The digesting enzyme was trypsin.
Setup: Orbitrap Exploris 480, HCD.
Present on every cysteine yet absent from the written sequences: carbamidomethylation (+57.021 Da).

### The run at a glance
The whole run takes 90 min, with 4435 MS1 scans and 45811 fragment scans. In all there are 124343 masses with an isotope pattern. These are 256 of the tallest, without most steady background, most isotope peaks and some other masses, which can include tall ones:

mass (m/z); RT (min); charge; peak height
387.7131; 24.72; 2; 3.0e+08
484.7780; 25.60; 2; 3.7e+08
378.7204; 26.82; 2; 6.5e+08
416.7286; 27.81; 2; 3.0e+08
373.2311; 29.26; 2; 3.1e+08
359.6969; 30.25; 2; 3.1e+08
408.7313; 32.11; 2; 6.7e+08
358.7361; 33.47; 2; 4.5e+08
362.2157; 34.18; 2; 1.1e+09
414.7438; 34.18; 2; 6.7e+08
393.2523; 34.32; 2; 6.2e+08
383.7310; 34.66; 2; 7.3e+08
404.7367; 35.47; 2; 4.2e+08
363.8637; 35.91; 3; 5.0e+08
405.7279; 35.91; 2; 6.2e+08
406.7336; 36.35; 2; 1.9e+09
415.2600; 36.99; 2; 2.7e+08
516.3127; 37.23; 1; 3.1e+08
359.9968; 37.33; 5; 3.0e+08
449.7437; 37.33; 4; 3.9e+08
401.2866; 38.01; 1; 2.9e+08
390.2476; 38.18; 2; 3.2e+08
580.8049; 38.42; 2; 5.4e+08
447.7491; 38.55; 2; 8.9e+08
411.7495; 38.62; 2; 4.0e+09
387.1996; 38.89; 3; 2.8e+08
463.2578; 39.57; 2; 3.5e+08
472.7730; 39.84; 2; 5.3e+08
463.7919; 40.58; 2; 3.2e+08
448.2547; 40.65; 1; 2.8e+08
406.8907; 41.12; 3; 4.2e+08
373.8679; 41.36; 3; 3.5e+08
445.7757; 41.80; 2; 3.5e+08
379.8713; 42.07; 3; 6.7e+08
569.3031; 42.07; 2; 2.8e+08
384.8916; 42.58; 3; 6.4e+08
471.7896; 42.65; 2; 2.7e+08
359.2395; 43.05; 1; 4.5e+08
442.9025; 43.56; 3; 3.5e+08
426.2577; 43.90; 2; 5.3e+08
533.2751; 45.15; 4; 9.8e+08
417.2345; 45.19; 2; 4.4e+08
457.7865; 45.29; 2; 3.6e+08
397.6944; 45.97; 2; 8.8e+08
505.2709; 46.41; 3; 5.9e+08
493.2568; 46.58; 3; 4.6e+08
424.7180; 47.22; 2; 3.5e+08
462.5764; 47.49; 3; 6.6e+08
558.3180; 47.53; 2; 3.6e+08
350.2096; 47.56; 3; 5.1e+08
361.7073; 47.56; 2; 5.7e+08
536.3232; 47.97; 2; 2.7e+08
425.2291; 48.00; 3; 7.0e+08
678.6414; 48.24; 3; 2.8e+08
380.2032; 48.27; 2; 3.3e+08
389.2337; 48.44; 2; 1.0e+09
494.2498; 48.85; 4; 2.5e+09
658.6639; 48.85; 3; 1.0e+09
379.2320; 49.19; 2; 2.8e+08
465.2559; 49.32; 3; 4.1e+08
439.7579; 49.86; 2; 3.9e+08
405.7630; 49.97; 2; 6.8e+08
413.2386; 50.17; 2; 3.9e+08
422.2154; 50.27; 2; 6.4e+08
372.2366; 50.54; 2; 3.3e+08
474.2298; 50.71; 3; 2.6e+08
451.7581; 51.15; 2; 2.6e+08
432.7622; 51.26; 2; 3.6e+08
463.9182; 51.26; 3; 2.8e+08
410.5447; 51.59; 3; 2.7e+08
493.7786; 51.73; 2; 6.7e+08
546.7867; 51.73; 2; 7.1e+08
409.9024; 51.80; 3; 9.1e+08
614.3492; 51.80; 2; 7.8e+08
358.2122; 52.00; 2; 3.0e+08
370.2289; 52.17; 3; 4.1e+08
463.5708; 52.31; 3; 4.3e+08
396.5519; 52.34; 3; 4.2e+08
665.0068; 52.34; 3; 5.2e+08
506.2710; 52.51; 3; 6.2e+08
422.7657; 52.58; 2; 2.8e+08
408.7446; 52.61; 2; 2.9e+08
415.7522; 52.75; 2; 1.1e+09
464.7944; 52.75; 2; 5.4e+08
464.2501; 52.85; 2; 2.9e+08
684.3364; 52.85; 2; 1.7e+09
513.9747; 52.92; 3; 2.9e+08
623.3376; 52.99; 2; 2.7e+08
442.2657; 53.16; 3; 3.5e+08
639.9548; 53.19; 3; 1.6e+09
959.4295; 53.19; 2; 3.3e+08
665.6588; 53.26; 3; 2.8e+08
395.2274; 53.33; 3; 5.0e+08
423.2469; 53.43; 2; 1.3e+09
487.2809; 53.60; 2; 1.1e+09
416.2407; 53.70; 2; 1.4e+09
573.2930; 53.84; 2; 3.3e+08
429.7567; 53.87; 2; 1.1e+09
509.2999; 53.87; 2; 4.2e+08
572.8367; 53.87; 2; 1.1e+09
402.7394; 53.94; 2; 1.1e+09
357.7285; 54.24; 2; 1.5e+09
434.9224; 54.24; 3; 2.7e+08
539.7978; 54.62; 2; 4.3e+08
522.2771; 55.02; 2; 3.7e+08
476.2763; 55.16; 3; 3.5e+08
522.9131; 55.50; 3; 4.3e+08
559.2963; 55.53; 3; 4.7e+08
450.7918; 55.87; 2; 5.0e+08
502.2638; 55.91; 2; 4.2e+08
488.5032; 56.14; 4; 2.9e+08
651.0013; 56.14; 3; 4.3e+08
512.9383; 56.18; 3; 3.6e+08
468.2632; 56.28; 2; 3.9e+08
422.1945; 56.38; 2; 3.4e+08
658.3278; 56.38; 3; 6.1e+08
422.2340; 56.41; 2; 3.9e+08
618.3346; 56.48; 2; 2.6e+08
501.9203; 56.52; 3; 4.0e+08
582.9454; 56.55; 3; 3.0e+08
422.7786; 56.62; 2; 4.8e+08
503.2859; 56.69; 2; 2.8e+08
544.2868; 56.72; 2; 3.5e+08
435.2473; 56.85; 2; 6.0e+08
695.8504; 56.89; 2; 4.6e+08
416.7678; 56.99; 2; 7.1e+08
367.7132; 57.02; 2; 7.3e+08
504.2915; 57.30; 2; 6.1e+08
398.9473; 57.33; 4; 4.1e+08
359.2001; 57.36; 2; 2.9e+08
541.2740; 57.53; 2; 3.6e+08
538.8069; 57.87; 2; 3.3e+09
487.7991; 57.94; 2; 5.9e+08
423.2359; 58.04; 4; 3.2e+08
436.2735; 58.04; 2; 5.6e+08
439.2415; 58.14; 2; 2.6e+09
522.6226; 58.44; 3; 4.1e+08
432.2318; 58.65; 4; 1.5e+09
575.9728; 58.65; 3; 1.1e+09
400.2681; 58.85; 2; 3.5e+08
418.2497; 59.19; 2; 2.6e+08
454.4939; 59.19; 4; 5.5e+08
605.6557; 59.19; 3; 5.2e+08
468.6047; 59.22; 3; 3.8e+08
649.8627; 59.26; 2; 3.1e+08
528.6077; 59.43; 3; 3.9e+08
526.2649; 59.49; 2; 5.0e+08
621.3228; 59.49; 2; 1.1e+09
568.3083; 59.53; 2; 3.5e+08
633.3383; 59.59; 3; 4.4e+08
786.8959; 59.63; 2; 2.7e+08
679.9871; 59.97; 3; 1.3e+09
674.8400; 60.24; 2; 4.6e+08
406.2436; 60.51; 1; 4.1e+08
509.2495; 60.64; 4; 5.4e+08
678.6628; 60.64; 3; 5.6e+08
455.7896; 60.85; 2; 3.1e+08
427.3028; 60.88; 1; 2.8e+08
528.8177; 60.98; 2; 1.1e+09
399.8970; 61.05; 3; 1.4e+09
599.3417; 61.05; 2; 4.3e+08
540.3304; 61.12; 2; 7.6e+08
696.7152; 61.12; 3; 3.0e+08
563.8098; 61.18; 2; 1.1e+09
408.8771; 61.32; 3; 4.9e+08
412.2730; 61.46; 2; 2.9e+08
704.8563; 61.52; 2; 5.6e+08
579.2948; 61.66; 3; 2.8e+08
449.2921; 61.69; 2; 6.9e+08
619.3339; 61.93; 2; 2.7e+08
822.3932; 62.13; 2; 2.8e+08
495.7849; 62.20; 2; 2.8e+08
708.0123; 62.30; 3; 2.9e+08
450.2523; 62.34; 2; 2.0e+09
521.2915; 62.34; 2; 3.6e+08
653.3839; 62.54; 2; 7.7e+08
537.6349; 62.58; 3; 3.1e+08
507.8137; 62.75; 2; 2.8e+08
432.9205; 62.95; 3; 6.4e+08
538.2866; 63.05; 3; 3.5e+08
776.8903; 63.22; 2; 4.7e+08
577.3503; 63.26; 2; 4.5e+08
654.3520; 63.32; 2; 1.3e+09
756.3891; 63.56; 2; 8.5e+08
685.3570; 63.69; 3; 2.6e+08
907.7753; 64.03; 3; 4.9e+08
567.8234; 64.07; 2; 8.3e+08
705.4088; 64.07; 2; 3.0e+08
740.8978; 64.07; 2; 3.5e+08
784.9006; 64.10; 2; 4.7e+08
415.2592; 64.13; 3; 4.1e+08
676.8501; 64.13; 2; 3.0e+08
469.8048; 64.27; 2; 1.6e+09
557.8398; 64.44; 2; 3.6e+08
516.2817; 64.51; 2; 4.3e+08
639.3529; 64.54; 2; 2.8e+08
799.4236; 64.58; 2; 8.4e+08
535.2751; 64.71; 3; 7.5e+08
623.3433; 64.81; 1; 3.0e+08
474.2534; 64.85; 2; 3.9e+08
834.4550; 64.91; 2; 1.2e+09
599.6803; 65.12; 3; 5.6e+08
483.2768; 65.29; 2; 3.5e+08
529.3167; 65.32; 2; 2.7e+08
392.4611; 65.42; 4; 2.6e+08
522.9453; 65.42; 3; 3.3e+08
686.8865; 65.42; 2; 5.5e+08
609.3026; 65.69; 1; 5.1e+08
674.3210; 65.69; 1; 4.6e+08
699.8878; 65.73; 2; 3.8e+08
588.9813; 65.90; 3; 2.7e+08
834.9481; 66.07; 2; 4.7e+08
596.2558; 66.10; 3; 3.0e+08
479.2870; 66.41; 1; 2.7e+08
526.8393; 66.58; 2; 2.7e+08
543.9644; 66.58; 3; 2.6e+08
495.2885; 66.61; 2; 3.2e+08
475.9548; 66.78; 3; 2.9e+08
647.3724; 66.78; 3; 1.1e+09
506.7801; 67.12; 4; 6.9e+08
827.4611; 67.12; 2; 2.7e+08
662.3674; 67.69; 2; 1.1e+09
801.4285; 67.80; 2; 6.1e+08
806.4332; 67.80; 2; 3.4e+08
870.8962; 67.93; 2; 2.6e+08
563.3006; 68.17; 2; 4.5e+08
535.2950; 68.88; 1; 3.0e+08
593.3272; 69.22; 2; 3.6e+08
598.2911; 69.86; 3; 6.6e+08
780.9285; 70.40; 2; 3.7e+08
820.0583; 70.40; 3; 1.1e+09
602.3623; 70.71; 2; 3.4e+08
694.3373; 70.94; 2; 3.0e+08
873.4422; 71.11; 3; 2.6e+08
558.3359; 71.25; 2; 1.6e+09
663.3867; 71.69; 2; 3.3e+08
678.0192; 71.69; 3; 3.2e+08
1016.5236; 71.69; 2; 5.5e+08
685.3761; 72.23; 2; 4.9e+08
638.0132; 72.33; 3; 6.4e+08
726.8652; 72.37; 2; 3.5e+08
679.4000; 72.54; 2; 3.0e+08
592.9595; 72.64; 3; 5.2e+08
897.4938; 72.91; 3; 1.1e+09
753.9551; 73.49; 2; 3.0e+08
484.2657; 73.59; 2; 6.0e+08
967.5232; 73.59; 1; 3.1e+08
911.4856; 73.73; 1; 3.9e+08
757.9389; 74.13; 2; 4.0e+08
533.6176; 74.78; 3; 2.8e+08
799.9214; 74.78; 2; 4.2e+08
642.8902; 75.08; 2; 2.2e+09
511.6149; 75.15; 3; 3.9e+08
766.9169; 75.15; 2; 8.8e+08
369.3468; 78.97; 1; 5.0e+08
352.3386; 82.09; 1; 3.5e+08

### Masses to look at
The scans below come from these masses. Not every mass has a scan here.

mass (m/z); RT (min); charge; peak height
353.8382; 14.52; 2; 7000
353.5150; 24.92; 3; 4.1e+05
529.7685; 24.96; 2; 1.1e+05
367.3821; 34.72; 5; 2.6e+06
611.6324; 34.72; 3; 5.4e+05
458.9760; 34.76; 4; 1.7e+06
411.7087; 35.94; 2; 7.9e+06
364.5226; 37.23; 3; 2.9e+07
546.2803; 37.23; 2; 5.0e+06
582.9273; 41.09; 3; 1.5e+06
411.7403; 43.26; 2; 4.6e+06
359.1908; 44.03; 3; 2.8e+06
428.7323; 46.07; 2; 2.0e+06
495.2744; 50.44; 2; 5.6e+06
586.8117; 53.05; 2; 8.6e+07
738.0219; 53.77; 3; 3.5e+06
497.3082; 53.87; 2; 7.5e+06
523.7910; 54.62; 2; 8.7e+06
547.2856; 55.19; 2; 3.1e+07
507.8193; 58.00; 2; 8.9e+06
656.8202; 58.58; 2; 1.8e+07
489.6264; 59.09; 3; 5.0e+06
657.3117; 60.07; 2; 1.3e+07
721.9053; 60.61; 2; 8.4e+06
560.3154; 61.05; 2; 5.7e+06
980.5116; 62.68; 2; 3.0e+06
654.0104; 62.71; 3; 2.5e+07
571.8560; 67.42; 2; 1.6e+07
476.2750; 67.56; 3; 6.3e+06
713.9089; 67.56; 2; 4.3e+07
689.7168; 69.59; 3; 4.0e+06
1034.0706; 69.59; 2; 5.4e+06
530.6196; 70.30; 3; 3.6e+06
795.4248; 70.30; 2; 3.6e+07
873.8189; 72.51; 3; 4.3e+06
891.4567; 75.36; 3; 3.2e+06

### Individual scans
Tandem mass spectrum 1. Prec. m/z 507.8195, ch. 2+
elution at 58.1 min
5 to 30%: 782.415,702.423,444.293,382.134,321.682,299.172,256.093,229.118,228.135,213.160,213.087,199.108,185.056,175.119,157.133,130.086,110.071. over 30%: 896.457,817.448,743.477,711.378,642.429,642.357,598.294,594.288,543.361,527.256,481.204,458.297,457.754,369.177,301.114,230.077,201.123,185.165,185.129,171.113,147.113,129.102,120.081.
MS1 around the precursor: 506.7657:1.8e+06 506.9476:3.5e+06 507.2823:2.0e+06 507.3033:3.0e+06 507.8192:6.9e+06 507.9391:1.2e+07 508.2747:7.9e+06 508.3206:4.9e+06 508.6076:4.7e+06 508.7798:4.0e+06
Fragment assignments: 175.119 = y1+ +R; 444.293 = y4+ +AVV; 543.361 = y5+ +V; 642.429 = y6+ +V; 743.477 = y7+ +T
Putative IDs:
#1 TGLTVVAVVR | 90%
Likely interfering peptide: DNALVLNAIAGHDAK, 3+, precursor 507.94. Ions: 147.113 = y1+; 230.077 = b2+; 301.114 = b3+; 527.256 = y5+; 598.294 = y6+; 711.378 = y7+; 782.415 = y8+; 896.457 = y9+

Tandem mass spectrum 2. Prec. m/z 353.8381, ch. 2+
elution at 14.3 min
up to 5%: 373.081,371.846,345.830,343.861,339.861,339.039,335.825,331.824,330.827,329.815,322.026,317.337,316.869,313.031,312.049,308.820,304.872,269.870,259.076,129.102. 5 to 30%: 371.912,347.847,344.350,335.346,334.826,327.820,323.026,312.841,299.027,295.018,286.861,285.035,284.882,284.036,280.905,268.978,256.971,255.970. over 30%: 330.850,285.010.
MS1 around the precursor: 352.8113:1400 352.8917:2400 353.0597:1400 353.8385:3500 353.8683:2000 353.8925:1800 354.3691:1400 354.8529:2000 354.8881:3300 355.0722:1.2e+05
Fragment assignments: none
Putative IDs: unassigned

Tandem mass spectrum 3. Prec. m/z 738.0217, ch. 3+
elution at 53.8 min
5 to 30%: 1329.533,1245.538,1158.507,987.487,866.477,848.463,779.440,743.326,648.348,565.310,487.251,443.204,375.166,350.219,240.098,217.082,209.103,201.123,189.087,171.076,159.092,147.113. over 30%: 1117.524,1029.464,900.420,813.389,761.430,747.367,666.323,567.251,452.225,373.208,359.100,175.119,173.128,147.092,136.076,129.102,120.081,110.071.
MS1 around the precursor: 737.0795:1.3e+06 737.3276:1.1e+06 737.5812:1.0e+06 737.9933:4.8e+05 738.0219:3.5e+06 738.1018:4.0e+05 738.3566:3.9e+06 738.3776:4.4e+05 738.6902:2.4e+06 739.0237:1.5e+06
Fragment assignments: 175.119 = y1+ +R; 452.225 = y3+ +YN; 567.251 = y4+ +D; 666.323 = y5+ +V; 813.389 = y6+ +F; 900.420 = y7+ +S; 1029.464 = y8+ +E; 1158.507 = y9+ +E; 1245.538 = y10+ +S; 350.219 = b3+ +LVH; 565.310 = b6+ +SGA; 779.440 = b8+ +TI; 866.477 = b9+ +S; 648.348 = b7-H2O+; 761.430 = b8-H2O+; 848.463 = b9-H2O+; 171.076 = internal ST-H2O; 173.128 = internal IS-CO; 189.087 = internal ST; 201.123 = internal IS; 217.082 = internal SE; 373.208 = internal ATIS; 110.071 = immonium H; 120.081 = immonium F; 136.076 = immonium Y
Putative IDs:
#1 LVHSGATISTSEESFVDYNR | 99%

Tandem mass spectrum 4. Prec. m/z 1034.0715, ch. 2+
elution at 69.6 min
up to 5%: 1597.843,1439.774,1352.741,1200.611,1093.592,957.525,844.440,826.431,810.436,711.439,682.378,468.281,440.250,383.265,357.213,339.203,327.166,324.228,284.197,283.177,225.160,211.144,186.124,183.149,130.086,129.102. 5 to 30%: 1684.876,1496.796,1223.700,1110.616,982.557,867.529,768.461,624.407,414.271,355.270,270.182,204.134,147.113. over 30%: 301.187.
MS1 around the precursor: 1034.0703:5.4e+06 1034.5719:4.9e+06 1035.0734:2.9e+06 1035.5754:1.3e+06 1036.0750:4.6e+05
Fragment assignments: 147.113 = y1+ +K; 204.134 = y2+ +G; 301.187 = y3+ +P; 414.271 = y4+ +L; 624.407 = y6+ +PL; 711.439 = y7+ +S; 768.461 = y8+ +G; 867.529 = y9+ +V; 982.557 = y10+ +D; 1110.616 = y11+ +Q; 1223.700 = y12+ +L; 1352.741 = y13+ +E; 1439.774 = y14+ +S; 1496.796 = y15+ +G; 1597.843 = y16+ +T; 1684.876 = y17+ +S; 270.182 = b3+ +VGI; 383.265 = b4+ +L; 844.440 = b9+; 957.525 = b10+ +L; 1200.611 = b12+ +QD; 130.086 = y1-NH3+; 186.124 = y2-H2O+; 283.177 = y3-H2O+; 1093.592 = y11-NH3+; 826.431 = b9-H2O+; 129.102 = a2+; 355.270 = a4+; 183.149 = internal PL-CO; 211.144 = internal PL; 284.197 = internal GIL; 324.228 = internal PLL
Putative IDs:
#1 VGILSTGSELQDVGSPLLPGK | 99%

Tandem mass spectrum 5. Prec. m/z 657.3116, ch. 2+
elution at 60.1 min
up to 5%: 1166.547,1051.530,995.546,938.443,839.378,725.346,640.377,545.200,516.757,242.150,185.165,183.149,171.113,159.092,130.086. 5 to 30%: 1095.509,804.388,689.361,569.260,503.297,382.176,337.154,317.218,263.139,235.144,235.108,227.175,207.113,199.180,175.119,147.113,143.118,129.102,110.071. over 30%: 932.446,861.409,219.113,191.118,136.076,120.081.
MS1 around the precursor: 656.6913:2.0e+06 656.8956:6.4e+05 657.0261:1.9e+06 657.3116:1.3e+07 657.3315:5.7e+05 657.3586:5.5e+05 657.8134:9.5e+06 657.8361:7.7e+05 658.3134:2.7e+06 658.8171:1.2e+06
Fragment assignments: 147.113 = y1+ +K; 317.218 = y3+ +GL; 503.297 = y4+ +W; 689.361 = y6+ +GE; 804.388 = y7+ +N[Deamidated]; 861.409 = y8+ +G; 932.446 = y9+ +A; 1095.509 = y10+ +Y; 1166.547 = y11+ +A; 219.113 = b2+ +FA; 382.176 = b3+ +Y; 129.102 = y1-H2O+; 130.086 = y1-NH3+; 191.118 = a2+; 143.118 = internal GL-CO; 171.113 = internal GL; 207.113 = internal AY-CO; 235.108 = internal AY; 120.081 = immonium F; 136.076 = immonium Y; 159.092 = immonium W
Putative IDs:
#1 FAYAGN[Deamidated]GEWGLK | 99%

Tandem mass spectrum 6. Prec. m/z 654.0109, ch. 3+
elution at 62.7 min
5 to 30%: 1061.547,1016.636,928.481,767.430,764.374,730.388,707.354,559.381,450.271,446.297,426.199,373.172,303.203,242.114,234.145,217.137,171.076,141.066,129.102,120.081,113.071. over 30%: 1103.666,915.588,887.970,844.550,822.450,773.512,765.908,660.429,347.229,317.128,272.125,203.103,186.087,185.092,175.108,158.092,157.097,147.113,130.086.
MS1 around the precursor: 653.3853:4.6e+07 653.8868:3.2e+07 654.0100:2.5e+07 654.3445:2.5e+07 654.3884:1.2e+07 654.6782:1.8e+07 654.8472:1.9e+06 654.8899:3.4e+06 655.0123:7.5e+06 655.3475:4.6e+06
Fragment assignments: 147.113 = y1+ +K; 303.203 = y3+ +GV; 450.271 = y4+ +F; 707.354 = y6+ +PC; 764.374 = y7+ +G; 1061.547 = y10+ +PSL; 730.388 = y13++ +LRE; 765.908 = y14++ +A; 822.450 = y15++ +I; 887.970 = y16++ +M; 186.087 = b2+ +NA; 317.128 = b3+ +M; 129.102 = y1-H2O+; 130.086 = y1-NH3+; 158.092 = a2+; 157.097 = internal GV; 185.092 = internal PS; 120.081 = immonium F
Putative IDs:
#1 NAMIALREPSLGPCFGVK | 99%
Likely interfering peptide: TTSTAAITLVLSK, 2+, precursor 653.39. Ions: 203.103 = b2+; 234.145 = y2+; 347.229 = y3+; 446.297 = y4+; 559.381 = y5+; 660.429 = y6+; 773.512 = y7+; 844.550 = y8+; 915.588 = y9+; 1016.636 = y10+; 1103.666 = y11+

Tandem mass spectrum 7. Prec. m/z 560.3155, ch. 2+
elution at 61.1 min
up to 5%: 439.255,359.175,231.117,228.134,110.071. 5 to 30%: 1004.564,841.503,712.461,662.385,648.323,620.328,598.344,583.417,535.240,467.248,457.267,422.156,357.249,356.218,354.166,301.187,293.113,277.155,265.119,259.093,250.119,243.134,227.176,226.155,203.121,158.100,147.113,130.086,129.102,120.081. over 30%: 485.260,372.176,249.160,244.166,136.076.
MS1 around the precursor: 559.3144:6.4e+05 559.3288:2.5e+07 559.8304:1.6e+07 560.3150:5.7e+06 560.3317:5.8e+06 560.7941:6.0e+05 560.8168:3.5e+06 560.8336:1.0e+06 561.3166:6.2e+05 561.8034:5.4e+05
Fragment assignments: 147.113 = y1+ +K; 301.187 = y3+ +PG; 662.385 = y6+ +TFL; 231.117 = b2+ +MV; 359.175 = b3+ +Q; 129.102 = y1-H2O+; 130.086 = y1-NH3+; 203.121 = a2+; 120.081 = immonium F
Putative IDs:
#1 MVQVTFLPGK | 85%
#2 something else | 15%
Likely interfering peptide: IYEELIIPK, 2+, precursor 559.33. Ions: 244.166 = y2+; 277.155 = b2+; 357.249 = y3+; 535.240 = b4+; 583.417 = y5+; 648.323 = b5+; 712.461 = y6+; 841.503 = y7+; 1004.564 = y8+

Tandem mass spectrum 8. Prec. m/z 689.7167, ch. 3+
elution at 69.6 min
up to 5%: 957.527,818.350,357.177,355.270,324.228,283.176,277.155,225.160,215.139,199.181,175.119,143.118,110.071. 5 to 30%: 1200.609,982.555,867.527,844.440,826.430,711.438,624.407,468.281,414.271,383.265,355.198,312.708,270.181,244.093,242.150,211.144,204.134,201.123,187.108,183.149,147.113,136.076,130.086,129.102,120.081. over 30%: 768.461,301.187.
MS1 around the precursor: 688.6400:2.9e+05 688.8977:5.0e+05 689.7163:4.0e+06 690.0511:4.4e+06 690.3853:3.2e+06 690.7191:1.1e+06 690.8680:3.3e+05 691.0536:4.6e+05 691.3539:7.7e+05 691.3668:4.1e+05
The same neutral mass as scan 4, in a different charge state and at about the same time. Recurring here: scan 4's y2+, y3+, y4+, y6+, y7+, y8+, y9+ and y10+.
Fragment assignments: 147.113 = y1+ +K; 204.134 = y2+ +G; 301.187 = y3+ +P; 414.271 = y4+ +L; 624.407 = y6+ +PL; 312.708 = y6++; 711.438 = y7+ +S; 768.461 = y8+ +G; 867.527 = y9+ +V; 982.555 = y10+ +D; 270.181 = b3+ +VGI; 383.265 = b4+ +L; 844.440 = b9+; 957.527 = b10+ +L; 1200.609 = b12+ +QD; 130.086 = y1-NH3+; 187.108 = y2-NH3+; 283.176 = y3-H2O+; 826.430 = b9-H2O+; 129.102 = a2+; 355.270 = a4+; 183.149 = internal PL-CO; 201.123 = internal LS; 211.144 = internal PL; 242.150 = internal LQ; 244.093 = internal QD; 324.228 = internal PLL; 355.198 = internal GSPL; 357.177 = internal LQD
Putative IDs:
#1 VGILSTGSELQDVGSPLLPGK | 99%

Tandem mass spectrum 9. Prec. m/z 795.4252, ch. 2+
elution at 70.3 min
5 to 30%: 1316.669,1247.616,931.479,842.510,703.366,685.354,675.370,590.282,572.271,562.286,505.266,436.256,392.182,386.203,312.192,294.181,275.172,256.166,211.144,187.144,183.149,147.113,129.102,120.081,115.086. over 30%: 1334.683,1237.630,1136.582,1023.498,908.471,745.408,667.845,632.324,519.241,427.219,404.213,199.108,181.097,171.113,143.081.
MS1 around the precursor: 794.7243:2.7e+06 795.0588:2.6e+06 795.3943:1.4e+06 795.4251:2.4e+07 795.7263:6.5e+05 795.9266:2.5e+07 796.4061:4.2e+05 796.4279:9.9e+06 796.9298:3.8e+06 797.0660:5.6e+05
Fragment assignments: 147.113 = y1+ +K; 275.172 = y3+ +GA; 404.213 = y4+ +E; 519.241 = y5+ +D; 632.324 = y6+ +I; 745.408 = y7+ +L; 908.471 = y8+ +Y; 1023.498 = y9+ +D; 1136.582 = y10+ +I; 1237.630 = y11+ +T; 1334.683 = y12+ +P; 667.845 = y12++; 143.081 = b2+ +AA; 256.166 = b3+ +L; 129.102 = y1-H2O+; 386.203 = y4-H2O+; 1316.669 = y12-H2O+; 436.256 = b5-H2O+; 115.086 = a2+; 171.113 = internal PT-CO; 181.097 = internal PT-H2O; 183.149 = internal LP-CO; 199.108 = internal PT; 211.144 = internal LP; 294.181 = internal LPT-H2O; 312.192 = internal LPT; 392.182 = internal IDY; 427.219 = internal PTID; 505.266 = internal IDYL; 590.282 = internal PTIDY; 703.366 = internal PTIDYL
Putative IDs:
#1 AALPTIDYLIDEGAK | 99%

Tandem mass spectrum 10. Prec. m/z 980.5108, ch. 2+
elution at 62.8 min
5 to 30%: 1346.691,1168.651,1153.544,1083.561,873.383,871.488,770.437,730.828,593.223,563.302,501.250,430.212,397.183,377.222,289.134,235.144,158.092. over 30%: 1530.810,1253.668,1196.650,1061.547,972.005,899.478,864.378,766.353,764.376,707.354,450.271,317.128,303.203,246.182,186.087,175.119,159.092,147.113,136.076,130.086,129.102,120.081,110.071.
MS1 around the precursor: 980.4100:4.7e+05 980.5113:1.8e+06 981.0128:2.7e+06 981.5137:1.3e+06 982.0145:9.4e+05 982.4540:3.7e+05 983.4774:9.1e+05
The same neutral mass as scan 6, at another charge and at about the same time. Recurring here: scan 6's b2+, b3+, y1+, y3+, y4+, y6+, y7+ and y10+.
Fragment assignments: 147.113 = y1+ +K; 246.182 = y2+ +V; 303.203 = y3+ +G; 450.271 = y4+ +F; 707.354 = y6+ +PC; 764.376 = y7+ +G; 1061.547 = y10+ +PSL; 1346.691 = y12+ +RE; 1530.810 = y14+ +AL; 186.087 = b2+ +NA; 317.128 = b3+ +M; 430.212 = b4+ +I; 501.250 = b5+ +A; 770.437 = b7+ +LR; 899.478 = b8+ +E; 1083.561 = b10+ +PS; 1196.650 = b11+ +L; 1253.668 = b12+ +G; 129.102 = y1-H2O+; 130.086 = y1-NH3+; 158.092 = a2+; 289.134 = a3+; 871.488 = a8+; 1168.651 = a11+; 972.005 = prec-NH3++; 120.081 = immonium F
Putative IDs:
#1 NAMIALREPSLGPCFGVK | 99%

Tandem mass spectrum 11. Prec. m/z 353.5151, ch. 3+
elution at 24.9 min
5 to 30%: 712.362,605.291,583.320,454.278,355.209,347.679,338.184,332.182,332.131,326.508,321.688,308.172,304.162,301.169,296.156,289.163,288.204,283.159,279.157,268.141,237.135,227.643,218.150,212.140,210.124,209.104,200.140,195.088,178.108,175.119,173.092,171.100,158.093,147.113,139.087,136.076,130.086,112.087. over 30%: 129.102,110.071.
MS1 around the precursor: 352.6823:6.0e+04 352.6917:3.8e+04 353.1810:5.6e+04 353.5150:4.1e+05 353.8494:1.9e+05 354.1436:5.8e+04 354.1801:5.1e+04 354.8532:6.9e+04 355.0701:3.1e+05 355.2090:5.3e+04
Fragment assignments: 147.113 = y1+ +K; 218.150 = y2+ +A; 355.209 = y3+ +H; 178.108 = y3++; 454.278 = y4+ +V; 227.643 = y4++; 583.320 = y5+ +E; 712.362 = y6+ +E; 129.102 = y1-H2O+; 130.086 = y1-NH3+; 200.140 = y2-H2O+; 338.184 = y3-NH3+; 283.159 = y5-H2O++; 347.679 = y6-H2O++; 212.140 = b2-CH4SO+; 332.182 = prec-CH4SO+++; 209.104 = internal HA; 237.135 = internal VH; 308.172 = internal VHA; 110.071 = immonium H
Putative IDs:
#1 M[Oxidation]KAEEVHAK | 99%

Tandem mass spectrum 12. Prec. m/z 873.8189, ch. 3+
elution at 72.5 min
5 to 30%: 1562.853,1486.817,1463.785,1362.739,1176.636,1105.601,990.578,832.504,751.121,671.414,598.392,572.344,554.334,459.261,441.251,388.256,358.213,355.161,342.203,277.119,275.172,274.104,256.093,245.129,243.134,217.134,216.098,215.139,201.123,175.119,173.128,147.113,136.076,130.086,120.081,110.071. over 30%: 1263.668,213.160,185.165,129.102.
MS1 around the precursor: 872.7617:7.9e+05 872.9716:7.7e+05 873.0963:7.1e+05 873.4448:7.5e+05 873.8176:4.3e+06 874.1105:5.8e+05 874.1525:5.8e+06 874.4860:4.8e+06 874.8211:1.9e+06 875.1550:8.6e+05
Fragment assignments: 147.113 = y1+ +K; 275.172 = y3+ +AG; 388.256 = y4+ +I; 598.392 = y6+ +PI; 832.504 = y8+ +PH; 990.578 = y10+ +GT; 1105.601 = y11+ +D; 1176.636 = y12+ +A; 1263.668 = y13+ +S; 1362.739 = y14+ +V; 1463.785 = y15+ +T; 1562.853 = y16+ +V; 213.160 = b2+ +VI; 342.203 = b3+ +E; 129.102 = y1-H2O+; 130.086 = y1-NH3+; 185.165 = a2+; 173.128 = internal VT-CO; 201.123 = internal VT; 215.139 = internal IT; 217.134 = internal PF-CO; 243.134 = internal IE; 245.129 = internal PF; 256.093 = internal EGS-H2O; 274.104 = internal EGS; 358.213 = internal PFI; 459.261 = internal PFIT; 572.344 = internal PFITL; 671.414 = internal PFITLV; 110.071 = immonium H; 120.081 = immonium F
Putative IDs:
#1 VIEGSPFITLVTVSADGTPHPIIAGK | 99%

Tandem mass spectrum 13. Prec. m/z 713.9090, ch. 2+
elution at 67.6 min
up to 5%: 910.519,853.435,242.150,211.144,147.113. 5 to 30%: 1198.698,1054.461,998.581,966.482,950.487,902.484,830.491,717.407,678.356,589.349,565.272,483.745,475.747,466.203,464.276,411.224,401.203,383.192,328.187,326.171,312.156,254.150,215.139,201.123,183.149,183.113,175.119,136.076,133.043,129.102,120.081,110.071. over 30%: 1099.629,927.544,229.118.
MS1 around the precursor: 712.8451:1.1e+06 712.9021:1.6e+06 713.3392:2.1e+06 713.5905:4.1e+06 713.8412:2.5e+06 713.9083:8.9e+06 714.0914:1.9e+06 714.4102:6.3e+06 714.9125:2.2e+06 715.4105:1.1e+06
Fragment assignments: 175.119 = y1+ +R; 589.349 = y5+; 717.407 = y6+ +Q; 830.491 = y7+ +L; 927.544 = y8+ +P; 464.276 = y8++; 998.581 = y9+ +A; 1099.629 = y10+ +T; 1198.698 = y11+ +V; 229.118 = b2+ +VE; 328.187 = b3+ +V; 910.519 = y8-NH3+; 411.224 = b4-H2O+; 201.123 = a2+; 183.149 = internal PL-CO; 211.144 = internal PL; 242.150 = internal LQ; 401.203 = internal EVTA
Putative IDs:
#1 VEVTAPLQGMILR | 99%
Likely interfering peptide: HAGAEVICTDVGM[Oxidation]AFPLDPPELMAHR, 4+, precursor 713.34. Ions: 466.203 = b5+; 565.272 = b6+; 678.356 = b7+; 853.435 = y7+; 950.487 = y8+; 1054.461 = b10+

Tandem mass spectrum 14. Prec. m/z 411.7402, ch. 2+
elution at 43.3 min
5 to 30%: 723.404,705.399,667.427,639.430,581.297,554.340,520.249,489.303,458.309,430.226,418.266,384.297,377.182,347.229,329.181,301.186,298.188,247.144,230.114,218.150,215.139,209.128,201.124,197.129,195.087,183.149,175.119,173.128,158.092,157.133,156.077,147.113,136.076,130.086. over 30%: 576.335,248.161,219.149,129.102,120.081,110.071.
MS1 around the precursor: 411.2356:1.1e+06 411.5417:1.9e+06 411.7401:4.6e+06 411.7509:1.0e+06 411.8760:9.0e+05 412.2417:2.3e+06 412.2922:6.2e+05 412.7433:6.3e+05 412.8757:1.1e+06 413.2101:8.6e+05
Fragment assignments: 147.113 = y1+ +K; 248.161 = y2+ +T; 347.229 = y3+ +V; 418.266 = y4+ +A; 489.303 = y5+ +A; 576.335 = y6+ +S; 723.404 = y7+ +F; 247.144 = b2+ +VF; 129.102 = y1-H2O+; 130.086 = y1-NH3+; 201.124 = y4-NH3++; 705.399 = y7-H2O+; 219.149 = a2+; 230.114 = internal SAA; 329.181 = internal SAAV; 377.182 = internal FSAA; 120.081 = immonium F
Putative IDs:
#1 VFSAAVTK | 99%

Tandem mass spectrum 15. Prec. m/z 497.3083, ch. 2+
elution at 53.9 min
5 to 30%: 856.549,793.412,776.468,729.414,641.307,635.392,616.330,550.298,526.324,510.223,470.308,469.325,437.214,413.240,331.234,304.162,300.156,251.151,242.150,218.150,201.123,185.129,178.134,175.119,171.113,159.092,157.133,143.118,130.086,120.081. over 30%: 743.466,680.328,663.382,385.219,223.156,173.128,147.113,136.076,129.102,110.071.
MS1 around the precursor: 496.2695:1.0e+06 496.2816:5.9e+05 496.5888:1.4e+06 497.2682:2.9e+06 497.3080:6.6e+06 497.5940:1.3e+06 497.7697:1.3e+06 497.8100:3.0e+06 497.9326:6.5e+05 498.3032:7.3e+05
Fragment assignments: 147.113 = y1+ +K; 218.150 = y2+ +A; 331.234 = y3+ +L; 743.466 = y7+; 856.549 = y8+ +I; 251.151 = b2+ +HI; 437.214 = b4+ +GE; 550.298 = b5+ +L; 663.382 = b6+ +L; 776.468 = b7+ +L; 129.102 = y1-H2O+; 130.086 = y1-NH3+; 201.123 = y2-NH3+; 223.156 = a2+; 143.118 = internal IG-CO; 157.133 = internal LA-CO; 171.113 = internal IG; 185.129 = internal LA; 300.156 = internal IGE; 413.240 = internal IGEL; 110.071 = immonium H
Putative IDs:
#1 HIGELLLAK | 99%

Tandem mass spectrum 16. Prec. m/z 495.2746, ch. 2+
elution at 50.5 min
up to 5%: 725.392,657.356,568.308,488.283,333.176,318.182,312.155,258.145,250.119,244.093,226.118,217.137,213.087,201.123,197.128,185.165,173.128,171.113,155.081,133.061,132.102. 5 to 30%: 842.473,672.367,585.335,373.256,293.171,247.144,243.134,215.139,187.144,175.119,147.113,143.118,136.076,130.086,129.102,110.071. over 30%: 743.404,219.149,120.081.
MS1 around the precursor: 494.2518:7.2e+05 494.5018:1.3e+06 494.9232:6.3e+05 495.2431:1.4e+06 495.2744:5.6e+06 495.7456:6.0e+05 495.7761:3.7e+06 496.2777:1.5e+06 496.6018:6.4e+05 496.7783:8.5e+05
Fragment assignments: 175.119 = y1+ +R; 373.256 = y3+ +VV; 488.283 = y4+ +D; 585.335 = y5+ +P; 293.171 = y5++; 672.367 = y6+ +S; 743.404 = y7+ +A; 842.473 = y8+ +V; 247.144 = b2+ +FV; 318.182 = b3+ +A; 568.308 = y5-NH3+; 725.392 = y7-H2O+; 219.149 = a2+; 143.118 = internal VA-CO; 171.113 = internal VA; 213.087 = internal PD; 258.145 = internal VAS; 312.155 = internal PDV; 120.081 = immonium F
Putative IDs:
#1 FVASPDVVR | 99%

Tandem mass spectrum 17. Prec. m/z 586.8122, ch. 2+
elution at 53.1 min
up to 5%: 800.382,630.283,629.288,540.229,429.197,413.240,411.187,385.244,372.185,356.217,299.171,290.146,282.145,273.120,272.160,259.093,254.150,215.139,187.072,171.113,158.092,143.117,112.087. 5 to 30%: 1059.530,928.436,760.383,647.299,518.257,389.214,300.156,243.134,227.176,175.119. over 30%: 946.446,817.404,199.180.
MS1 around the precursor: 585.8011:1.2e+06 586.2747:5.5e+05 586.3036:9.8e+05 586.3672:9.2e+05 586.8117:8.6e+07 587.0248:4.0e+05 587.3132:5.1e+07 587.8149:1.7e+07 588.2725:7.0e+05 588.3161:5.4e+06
Fragment assignments: 175.119 = y1+ +R; 290.146 = y2+ +D; 389.214 = y3+ +V; 518.257 = y4+ +E; 647.299 = y5+ +E; 760.383 = y6+ +I; 817.404 = y7+ +G; 946.446 = y8+ +E; 1059.530 = y9+ +I; 227.176 = b2+ +II; 356.217 = b3+ +E; 413.240 = b4+ +G; 158.092 = y1-NH3+; 273.120 = y2-NH3+; 372.185 = y3-NH3+; 629.288 = y5-H2O+; 800.382 = y7-NH3+; 928.436 = y8-H2O+; 199.180 = a2+; 385.244 = a4+; 143.117 = internal GI-CO; 171.113 = internal GI; 187.072 = internal EG; 215.139 = internal IE-CO; 243.134 = internal IE; 259.093 = internal EE; 282.145 = internal IEG-H2O; 300.156 = internal IEG; 429.197 = internal EGIE; 112.087 = immonium R-NH3
Putative IDs:
#1 IIEGIEEVDR | 99%

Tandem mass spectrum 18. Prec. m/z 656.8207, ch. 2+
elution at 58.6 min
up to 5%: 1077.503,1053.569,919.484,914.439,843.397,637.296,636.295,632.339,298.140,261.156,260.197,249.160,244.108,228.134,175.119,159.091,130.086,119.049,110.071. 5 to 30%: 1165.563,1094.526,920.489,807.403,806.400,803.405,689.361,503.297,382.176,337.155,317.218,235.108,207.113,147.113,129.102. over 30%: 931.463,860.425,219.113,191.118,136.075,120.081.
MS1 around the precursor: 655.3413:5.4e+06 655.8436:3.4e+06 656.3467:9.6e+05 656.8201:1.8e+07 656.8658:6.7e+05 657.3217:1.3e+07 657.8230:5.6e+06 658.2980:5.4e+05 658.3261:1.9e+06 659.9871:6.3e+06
Compared with scan 5, the neutral mass is about 0.98 Da lighter. Recurring here: that scan's b2+, b3+, y1+, y3+, y4+ and y6+. Moved by the same mass: that scan's y7+ to 803.405, y8+ to 860.425, y9+ to 931.463, y10+ to 1094.526, y11+ to 1165.563.
Fragment assignments: 147.113 = y1+ +K; 260.197 = y2+ +L; 317.218 = y3+ +G; 503.297 = y4+ +W; 632.339 = y5+ +E; 689.361 = y6+ +G; 803.405 = y7+ +N; 860.425 = y8+ +G; 931.463 = y9+ +A; 1094.526 = y10+ +Y; 1165.563 = y11+ +A; 219.113 = b2+ +FA; 382.176 = b3+ +Y; 129.102 = y1-H2O+; 130.086 = y1-NH3+; 843.397 = y8-NH3+; 914.439 = y9-NH3+; 1077.503 = y10-NH3+; 191.118 = a2+; 207.113 = internal AY-CO; 235.108 = internal AY; 244.108 = internal WG; 120.081 = immonium F; 136.075 = immonium Y; 159.091 = immonium W
Putative IDs:
#1 FAYAGNGEWGLK | 99%
Likely interfering peptide: GGLYLGLESASSR, 2+, precursor 655.34. Ions: 175.119 = y1+; 228.134 = b3+; 636.295 = y6+; 806.400 = y8+; 919.484 = y9+

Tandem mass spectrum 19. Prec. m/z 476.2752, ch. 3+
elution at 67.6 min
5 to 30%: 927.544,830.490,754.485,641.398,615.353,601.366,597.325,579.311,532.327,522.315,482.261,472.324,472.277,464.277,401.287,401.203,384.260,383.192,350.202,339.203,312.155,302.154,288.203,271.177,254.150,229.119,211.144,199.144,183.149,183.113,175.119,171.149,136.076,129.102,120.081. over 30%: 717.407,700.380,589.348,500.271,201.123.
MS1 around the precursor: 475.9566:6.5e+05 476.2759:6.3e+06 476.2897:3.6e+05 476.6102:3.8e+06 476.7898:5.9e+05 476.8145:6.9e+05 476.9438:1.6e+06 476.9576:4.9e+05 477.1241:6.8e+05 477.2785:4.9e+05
Same neutral mass as scan 13, in a different charge state and at about the same time. Recurring here: that scan's b2+, y1+, y5+, y6+, y7+, y8+ and y8++.
Fragment assignments: 175.119 = y1+ +R; 288.203 = y2+ +L; 401.287 = y3+ +I; 532.327 = y4+ +M; 589.348 = y5+ +G; 717.407 = y6+ +Q; 830.490 = y7+ +L; 927.544 = y8+ +P; 464.277 = y8++; 229.119 = b2+ +VE; 500.271 = b5+ +VTA; 597.325 = b6+ +P; 271.177 = y2-NH3+; 384.260 = y3-NH3+; 700.380 = y6-NH3+; 482.261 = b5-H2O+; 579.311 = b6-H2O+; 201.123 = a2+; 472.277 = a5+; 183.149 = internal PL-CO; 211.144 = internal PL; 302.154 = internal GMI; 339.203 = internal PLQ; 401.203 = internal EVTA
Putative IDs:
#1 VEVTAPLQGMILR | 99%

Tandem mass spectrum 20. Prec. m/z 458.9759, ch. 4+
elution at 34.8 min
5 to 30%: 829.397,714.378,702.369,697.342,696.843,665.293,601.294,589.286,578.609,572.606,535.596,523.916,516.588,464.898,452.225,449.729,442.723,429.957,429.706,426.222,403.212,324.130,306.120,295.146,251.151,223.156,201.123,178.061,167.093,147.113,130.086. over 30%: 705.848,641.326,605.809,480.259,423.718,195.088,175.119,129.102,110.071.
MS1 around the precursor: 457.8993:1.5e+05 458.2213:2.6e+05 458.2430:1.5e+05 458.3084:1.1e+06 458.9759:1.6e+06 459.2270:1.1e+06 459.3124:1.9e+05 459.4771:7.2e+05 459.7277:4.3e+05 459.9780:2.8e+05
Fragment assignments: 175.119 = y1+ +R; 403.212 = y3+ +PM; 423.718 = y7++; 480.259 = y8++ +L; 605.809 = y11++ +GGH; 641.326 = y12++ +A; 705.848 = y13++ +E; 516.588 = y14+++ +H; 535.596 = y15+++ +G; 578.609 = y16+++ +E; 829.397 = y7-NH3+; 696.843 = y13-H2O++; 697.342 = y13-NH3++; 201.123 = a2+; 167.093 = internal GH-CO; 195.088 = internal GH; 223.156 = internal HL-CO; 251.151 = internal HL; 306.120 = internal EGH-H2O; 324.130 = internal EGH; 110.071 = immonium H
Putative IDs:
#1 VEGHEAGGHLGTERPMR | 99%

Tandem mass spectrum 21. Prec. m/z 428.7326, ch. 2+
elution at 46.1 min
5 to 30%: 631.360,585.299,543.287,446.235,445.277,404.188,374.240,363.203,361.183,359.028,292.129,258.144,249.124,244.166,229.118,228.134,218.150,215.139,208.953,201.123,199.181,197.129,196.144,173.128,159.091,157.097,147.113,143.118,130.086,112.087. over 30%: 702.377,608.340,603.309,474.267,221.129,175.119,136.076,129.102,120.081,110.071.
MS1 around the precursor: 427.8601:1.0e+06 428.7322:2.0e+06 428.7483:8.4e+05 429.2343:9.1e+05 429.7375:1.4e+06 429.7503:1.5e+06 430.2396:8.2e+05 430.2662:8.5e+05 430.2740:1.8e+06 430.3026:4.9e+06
Fragment assignments: 147.113 = y1+ +K; 218.150 = y2+ +A; 374.240 = y4+ +GV; 445.277 = y5+ +A; 608.340 = y6+ +Y; 249.124 = b2+ +TF; 129.102 = y1-H2O+; 130.086 = y1-NH3+; 201.123 = y2-NH3+; 221.129 = a2+; 228.134 = internal AGV; 292.129 = internal YAG; 120.081 = immonium F; 136.076 = immonium Y
Putative IDs:
#1 TFYAGVAK | 99%

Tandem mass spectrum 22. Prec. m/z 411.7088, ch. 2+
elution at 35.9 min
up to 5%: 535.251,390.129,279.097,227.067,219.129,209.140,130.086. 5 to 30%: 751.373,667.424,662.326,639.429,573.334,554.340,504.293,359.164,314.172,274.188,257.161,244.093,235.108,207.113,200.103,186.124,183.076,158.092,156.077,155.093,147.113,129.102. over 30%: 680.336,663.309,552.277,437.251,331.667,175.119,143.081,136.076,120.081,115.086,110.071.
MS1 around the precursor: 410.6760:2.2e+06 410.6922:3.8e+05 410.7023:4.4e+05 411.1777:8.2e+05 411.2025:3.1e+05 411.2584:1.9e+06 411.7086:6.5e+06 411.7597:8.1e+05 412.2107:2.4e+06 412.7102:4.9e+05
Fragment assignments: 175.119 = y1+ +R; 274.188 = y2+ +V; 437.251 = y3+ +Y; 552.277 = y4+ +D; 680.336 = y5+ +Q; 751.373 = y6+ +A; 143.081 = b2+ +AA; 158.092 = y1-NH3+; 257.161 = y2-NH3+; 535.251 = y4-NH3+; 662.326 = y5-H2O+; 663.309 = y5-NH3+; 331.667 = y5-H2O++; 115.086 = a2+; 200.103 = internal AQ; 244.093 = internal QD; 279.097 = internal DY; 136.076 = immonium Y
Putative IDs:
#1 AAQDYVR | 99%

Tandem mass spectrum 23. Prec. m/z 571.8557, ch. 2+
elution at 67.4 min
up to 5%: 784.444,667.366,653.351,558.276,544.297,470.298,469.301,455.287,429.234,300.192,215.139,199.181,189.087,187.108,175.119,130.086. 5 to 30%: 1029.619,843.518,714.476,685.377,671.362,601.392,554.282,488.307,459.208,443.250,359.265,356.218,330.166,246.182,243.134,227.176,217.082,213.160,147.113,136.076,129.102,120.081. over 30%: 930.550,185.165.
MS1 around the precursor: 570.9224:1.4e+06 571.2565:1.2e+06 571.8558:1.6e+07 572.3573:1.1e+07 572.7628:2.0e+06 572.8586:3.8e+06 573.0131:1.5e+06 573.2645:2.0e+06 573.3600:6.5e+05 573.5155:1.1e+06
Fragment assignments: 147.113 = y1+ +K; 246.182 = y2+ +V; 359.265 = y3+ +L; 488.307 = y4+ +E; 601.392 = y5+ +I; 714.476 = y6+ +I; 843.518 = y7+ +E; 930.550 = y8+ +S; 1029.619 = y9+ +V; 213.160 = b2+ +IV; 300.192 = b3+ +S; 429.234 = b4+ +E; 784.444 = b7+ +IIE; 129.102 = y1-H2O+; 130.086 = y1-NH3+; 470.298 = y4-H2O+; 185.165 = a2+; 187.108 = internal VS; 189.087 = internal SE-CO; 199.181 = internal II-CO; 215.139 = internal EI-CO; 217.082 = internal SE; 227.176 = internal II; 243.134 = internal EI; 330.166 = internal SEI; 356.218 = internal EII; 443.250 = internal SEII; 455.287 = internal IELV; 469.301 = internal IIEL
Putative IDs:
#1 IVSEIIELVK | 99%

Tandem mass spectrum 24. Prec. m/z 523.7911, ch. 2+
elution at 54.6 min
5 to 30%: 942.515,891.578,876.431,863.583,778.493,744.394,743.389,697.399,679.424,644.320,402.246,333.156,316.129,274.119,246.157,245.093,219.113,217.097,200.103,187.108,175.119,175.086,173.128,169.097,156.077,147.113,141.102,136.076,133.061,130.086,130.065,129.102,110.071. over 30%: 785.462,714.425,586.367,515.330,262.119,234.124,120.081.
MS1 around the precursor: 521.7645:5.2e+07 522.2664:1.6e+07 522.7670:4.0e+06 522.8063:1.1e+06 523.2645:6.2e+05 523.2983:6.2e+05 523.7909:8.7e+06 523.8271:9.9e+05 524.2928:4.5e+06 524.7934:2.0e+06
Fragment assignments: 175.119 = y1+ +R; 246.157 = y2+ +A; 402.246 = y4+ +GV; 515.330 = y5+ +I; 586.367 = y6+ +A; 714.425 = y7+ +Q; 785.462 = y8+ +A; 262.119 = b2+ +NF; 333.156 = b3+ +A; 697.399 = y7-NH3+; 245.093 = b2-NH3+; 316.129 = b3-NH3+; 234.124 = a2+; 200.103 = internal AQ; 219.113 = internal FA; 120.081 = immonium F
Putative IDs:
#1 NFAQAIGVAR | 99%

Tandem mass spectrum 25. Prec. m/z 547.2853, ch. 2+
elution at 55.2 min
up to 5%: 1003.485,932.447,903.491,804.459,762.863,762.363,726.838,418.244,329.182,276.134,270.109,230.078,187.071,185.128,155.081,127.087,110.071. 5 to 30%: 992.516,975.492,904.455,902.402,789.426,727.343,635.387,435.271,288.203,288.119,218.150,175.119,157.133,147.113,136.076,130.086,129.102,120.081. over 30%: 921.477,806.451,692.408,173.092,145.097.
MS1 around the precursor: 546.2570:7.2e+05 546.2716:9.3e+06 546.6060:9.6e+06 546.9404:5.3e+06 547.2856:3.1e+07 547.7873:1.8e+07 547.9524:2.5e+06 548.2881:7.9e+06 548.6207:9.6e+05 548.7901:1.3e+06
Fragment assignments: 175.119 = y1+ +R; 288.203 = y2+ +L; 435.271 = y3+ +F; 635.387 = y5+ +SL; 692.408 = y6+ +G; 806.451 = y7+ +N; 921.477 = y8+ +D; 992.516 = y9+ +A; 173.092 = b2+ +TA; 288.119 = b3+ +D; 418.244 = y3-NH3+; 789.426 = y7-NH3+; 904.455 = y8-NH3+; 975.492 = y9-NH3+; 155.081 = b2-H2O+; 270.109 = b3-H2O+; 145.097 = a2+; 187.071 = internal AD; 230.078 = internal DN; 120.081 = immonium F
Putative IDs:
#1 TADNGSLFLR | 99%

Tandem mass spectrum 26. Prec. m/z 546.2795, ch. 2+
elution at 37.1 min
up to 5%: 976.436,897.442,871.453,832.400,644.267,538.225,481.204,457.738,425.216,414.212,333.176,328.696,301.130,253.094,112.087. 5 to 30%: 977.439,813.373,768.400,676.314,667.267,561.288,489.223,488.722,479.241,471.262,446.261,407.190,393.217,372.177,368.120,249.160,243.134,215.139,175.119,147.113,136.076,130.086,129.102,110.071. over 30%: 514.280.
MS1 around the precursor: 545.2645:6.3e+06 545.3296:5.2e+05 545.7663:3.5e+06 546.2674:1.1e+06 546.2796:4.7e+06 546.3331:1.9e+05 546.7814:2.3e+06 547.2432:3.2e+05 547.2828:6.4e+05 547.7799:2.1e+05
Fragment assignments: 175.119 = y1+ +R; 425.216 = y6++; 243.134 = b2+ +LE; 372.177 = b3+ +E; 832.400 = y6-NH3+; 393.217 = y6-CH4SO++; 215.139 = a2+; 514.280 = prec-CH4SO++; 112.087 = immonium R-NH3
Putative IDs:
#1 LEELEM[Oxidation]RR | 90%
Likely interfering peptide: IYHDDLGEK, 2+, precursor 545.26. Ions: 147.113 = y1+; 333.176 = y3+; 414.212 = b3+; 446.261 = y4+; 561.288 = y5+; 644.267 = b5+; 676.314 = y6+; 813.373 = y7+; 976.436 = y8+

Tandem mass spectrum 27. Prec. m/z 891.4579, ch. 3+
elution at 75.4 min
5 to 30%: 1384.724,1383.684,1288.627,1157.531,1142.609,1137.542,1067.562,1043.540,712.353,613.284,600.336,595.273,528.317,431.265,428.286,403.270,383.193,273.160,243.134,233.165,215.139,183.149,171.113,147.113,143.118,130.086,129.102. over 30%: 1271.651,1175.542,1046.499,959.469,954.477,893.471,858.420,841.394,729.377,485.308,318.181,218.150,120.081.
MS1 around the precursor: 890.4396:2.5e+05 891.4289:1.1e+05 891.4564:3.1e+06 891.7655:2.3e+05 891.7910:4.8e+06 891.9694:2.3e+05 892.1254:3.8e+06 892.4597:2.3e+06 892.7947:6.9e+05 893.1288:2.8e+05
Fragment assignments: 147.113 = y1+ +K; 218.150 = y2+ +A; 428.286 = y4+ +PI; 485.308 = y5+ +G; 600.336 = y6+ +N[Deamidated]; 729.377 = y7+ +E; 858.420 = y8+ +E; 959.469 = y9+ +T; 1046.499 = y10+ +S; 1175.542 = y11+ +E; 1288.627 = y12+ +L; 171.113 = b2+ +VA; 318.181 = b3+ +F; 431.265 = b4+ +L; 528.317 = b5+ +P; 1043.540 = b10+; 1142.609 = b11+ +V; 1271.651 = b12+ +E; 1384.724 = b13+ +L; 129.102 = y1-H2O+; 130.086 = y1-NH3+; 712.353 = y7-NH3+; 841.394 = y8-NH3+; 1157.531 = y11-H2O+; 143.118 = a2+; 403.270 = a4+; 215.139 = internal EL-CO; 243.134 = internal EL; 383.193 = internal PIGD; 613.284 = internal PIGDTE; 120.081 = immonium F
Putative IDs:
#1 VAFLPIGDTEVELLESTEEN[Deamidated]GPIAK | 99%

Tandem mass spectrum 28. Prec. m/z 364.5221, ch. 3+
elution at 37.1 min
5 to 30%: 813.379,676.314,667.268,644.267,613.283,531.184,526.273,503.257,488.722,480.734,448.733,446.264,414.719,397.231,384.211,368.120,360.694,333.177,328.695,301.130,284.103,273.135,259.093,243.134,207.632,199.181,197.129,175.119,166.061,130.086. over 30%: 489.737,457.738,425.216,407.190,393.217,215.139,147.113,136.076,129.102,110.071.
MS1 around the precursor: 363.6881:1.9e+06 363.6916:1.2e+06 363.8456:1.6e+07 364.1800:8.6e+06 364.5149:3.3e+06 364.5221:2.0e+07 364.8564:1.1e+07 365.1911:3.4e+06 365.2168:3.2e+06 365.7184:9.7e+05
The same neutral mass as scan 26, in a different charge state and at about the same time. Recurring here: scan 26's b2+, y1+ and y6++.
Fragment assignments: 175.119 = y1+ +R; 360.694 = y5++; 425.216 = y6++ +E; 489.737 = y7++ +E; 243.134 = b2+ +LE; 328.695 = y5-CH4SO++; 393.217 = y6-CH4SO++; 457.738 = y7-CH4SO++; 480.734 = y7-H2O++; 215.139 = a2+
Putative IDs:
#1 LEELEM[Oxidation]RR | 98%
Likely interfering peptide: IYHDDLGEK, 3+, precursor 363.85. Ions: 147.113 = y1+; 333.177 = y3+; 446.264 = y4+; 644.267 = b5+; 676.314 = y6+; 813.379 = y7+

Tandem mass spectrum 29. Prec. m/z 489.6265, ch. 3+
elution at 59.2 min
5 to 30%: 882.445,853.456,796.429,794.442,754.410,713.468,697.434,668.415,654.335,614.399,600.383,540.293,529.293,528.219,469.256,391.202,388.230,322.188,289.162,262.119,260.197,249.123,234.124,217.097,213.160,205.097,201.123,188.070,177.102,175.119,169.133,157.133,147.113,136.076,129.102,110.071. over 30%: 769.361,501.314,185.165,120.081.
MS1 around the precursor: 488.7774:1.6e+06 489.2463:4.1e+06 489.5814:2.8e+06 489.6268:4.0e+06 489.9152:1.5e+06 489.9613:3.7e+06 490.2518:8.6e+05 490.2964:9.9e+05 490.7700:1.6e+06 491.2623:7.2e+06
Fragment assignments: 175.119 = y1+ +R; 388.230 = y3+ +NV; 501.314 = y4+ +I; 614.399 = y5+ +L; 713.468 = y6+ +V; 668.415 = y11++; 529.293 = b4+; 754.410 = b6+ +PQ
Putative IDs:
#1 MQRLPQVLINVR | 99%

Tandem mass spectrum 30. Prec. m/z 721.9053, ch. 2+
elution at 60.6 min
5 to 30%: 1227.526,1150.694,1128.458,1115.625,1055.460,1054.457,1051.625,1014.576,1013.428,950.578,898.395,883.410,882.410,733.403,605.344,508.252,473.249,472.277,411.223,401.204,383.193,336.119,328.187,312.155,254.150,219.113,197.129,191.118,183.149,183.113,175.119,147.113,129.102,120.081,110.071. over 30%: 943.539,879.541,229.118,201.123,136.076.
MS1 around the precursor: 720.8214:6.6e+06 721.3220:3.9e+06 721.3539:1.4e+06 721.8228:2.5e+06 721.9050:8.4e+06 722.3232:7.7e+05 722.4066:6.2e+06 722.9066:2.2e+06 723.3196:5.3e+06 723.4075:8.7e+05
Against scan 19, the neutral mass is about 15.99 Da heavier. Recurring here: scan 19's b2+ and y1+. Shifted by that mass, divided by the ion's charge: that scan's y5+ to 605.344, y6+ to 733.403, y8+ to 943.539, y8++ to 472.277.
Fragment assignments: 175.119 = y1+ +R; 605.344 = y5+; 733.403 = y6+ +Q; 943.539 = y8+ +PL; 472.277 = y8++; 1014.576 = y9+ +A; 1115.625 = y10+ +T; 229.118 = b2+ +VE; 328.187 = b3+ +V; 879.541 = y8-CH4SO+; 950.578 = y9-CH4SO+; 1051.625 = y10-CH4SO+; 1150.694 = y11-CH4SO+; 411.223 = b4-H2O+; 201.123 = a2+; 401.204 = internal EVTA
Putative IDs:
#1 VEVTAPLQGM[Oxidation]ILR | 99%

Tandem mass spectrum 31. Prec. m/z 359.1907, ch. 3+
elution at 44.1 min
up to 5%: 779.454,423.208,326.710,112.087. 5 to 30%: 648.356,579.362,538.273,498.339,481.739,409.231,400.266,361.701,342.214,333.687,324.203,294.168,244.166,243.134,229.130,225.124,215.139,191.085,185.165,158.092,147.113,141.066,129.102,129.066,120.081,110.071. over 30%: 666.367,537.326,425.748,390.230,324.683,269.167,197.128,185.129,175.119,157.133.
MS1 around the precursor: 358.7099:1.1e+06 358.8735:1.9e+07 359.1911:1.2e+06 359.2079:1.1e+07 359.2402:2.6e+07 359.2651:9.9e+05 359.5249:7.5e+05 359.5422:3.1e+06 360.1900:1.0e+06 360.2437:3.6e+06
Compared with scan 28, the neutral mass is about 15.99 Da lighter. Recurring here: that scan's b2+ and y1+. Moved by the same mass, divided by the ion's charge: that scan's y7++ to 481.739.
Fragment assignments: 175.119 = y1+ +R; 481.739 = y7++; 243.134 = b2+ +LE; 158.092 = y1-NH3+; 225.124 = b2-H2O+; 215.139 = a2+; 112.087 = immonium R-NH3
Putative IDs:
#1 LEELEMRR | 90%

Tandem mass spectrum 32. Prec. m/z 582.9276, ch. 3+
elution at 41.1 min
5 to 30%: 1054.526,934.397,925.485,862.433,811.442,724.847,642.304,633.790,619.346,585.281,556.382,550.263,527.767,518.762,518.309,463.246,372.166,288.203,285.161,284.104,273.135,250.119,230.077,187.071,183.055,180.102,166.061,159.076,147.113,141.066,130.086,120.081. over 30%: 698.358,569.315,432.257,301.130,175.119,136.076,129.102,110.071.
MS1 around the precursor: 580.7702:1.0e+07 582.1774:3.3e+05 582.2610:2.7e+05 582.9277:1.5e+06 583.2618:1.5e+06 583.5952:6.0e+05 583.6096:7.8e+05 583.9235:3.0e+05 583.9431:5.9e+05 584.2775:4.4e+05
Fragment assignments: 175.119 = y1+ +R; 432.257 = y4+ +GTV; 569.315 = y5+ +H; 285.161 = y5++; 698.358 = y6+ +E; 811.442 = y7+ +I; 925.485 = y8+ +N; 463.246 = y8++; 1054.526 = y9+ +E; 527.767 = y9++; 585.281 = y10++ +D; 642.304 = y11++ +N; 187.071 = b2+ +AD; 518.762 = y9-H2O++; 633.790 = y11-NH3++; 159.076 = a2+; 230.077 = internal DN; 110.071 = immonium H; 136.076 = immonium Y
Putative IDs:
#1 ADNYNDENIEHGTVR | 99%

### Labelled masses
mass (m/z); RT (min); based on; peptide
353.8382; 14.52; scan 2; unknown
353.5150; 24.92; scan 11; M[Oxidation]KAEEVHAK
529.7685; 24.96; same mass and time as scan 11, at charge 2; M[Oxidation]KAEEVHAK
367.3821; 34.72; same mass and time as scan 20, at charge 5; VEGHEAGGHLGTERPMR
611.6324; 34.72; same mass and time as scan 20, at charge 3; VEGHEAGGHLGTERPMR
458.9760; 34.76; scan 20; VEGHEAGGHLGTERPMR
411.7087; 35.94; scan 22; AAQDYVR
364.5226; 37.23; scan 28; LEELEM[Oxidation]RR
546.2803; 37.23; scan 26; LEELEM[Oxidation]RR
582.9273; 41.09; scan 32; ADNYNDENIEHGTVR
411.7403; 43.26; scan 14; VFSAAVTK
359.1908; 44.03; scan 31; LEELEMRR
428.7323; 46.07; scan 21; TFYAGVAK
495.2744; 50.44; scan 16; FVASPDVVR
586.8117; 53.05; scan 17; IIEGIEEVDR
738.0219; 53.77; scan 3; LVHSGATISTSEESFVDYNR
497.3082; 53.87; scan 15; HIGELLLAK
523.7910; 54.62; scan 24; NFAQAIGVAR
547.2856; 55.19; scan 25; TADNGSLFLR
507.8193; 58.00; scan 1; TGLTVVAVVR
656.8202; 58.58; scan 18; FAYAGNGEWGLK
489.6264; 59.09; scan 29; MQRLPQVLINVR
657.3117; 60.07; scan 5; FAYAGN[Deamidated]GEWGLK
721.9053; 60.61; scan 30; VEVTAPLQGM[Oxidation]ILR
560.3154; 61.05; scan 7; MVQVTFLPGK
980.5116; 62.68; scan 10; NAMIALREPSLGPCFGVK
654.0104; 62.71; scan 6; NAMIALREPSLGPCFGVK
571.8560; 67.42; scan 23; IVSEIIELVK
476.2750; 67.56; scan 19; VEVTAPLQGMILR
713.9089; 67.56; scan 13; VEVTAPLQGMILR
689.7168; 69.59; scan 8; VGILSTGSELQDVGSPLLPGK
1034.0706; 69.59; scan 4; VGILSTGSELQDVGSPLLPGK
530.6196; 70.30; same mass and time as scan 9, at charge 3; AALPTIDYLIDEGAK
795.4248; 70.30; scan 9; AALPTIDYLIDEGAK
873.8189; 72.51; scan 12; VIEGSPFITLVTVSADGTPHPIIAGK
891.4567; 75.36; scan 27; VAFLPIGDTEVELLESTEEN[Deamidated]GPIAK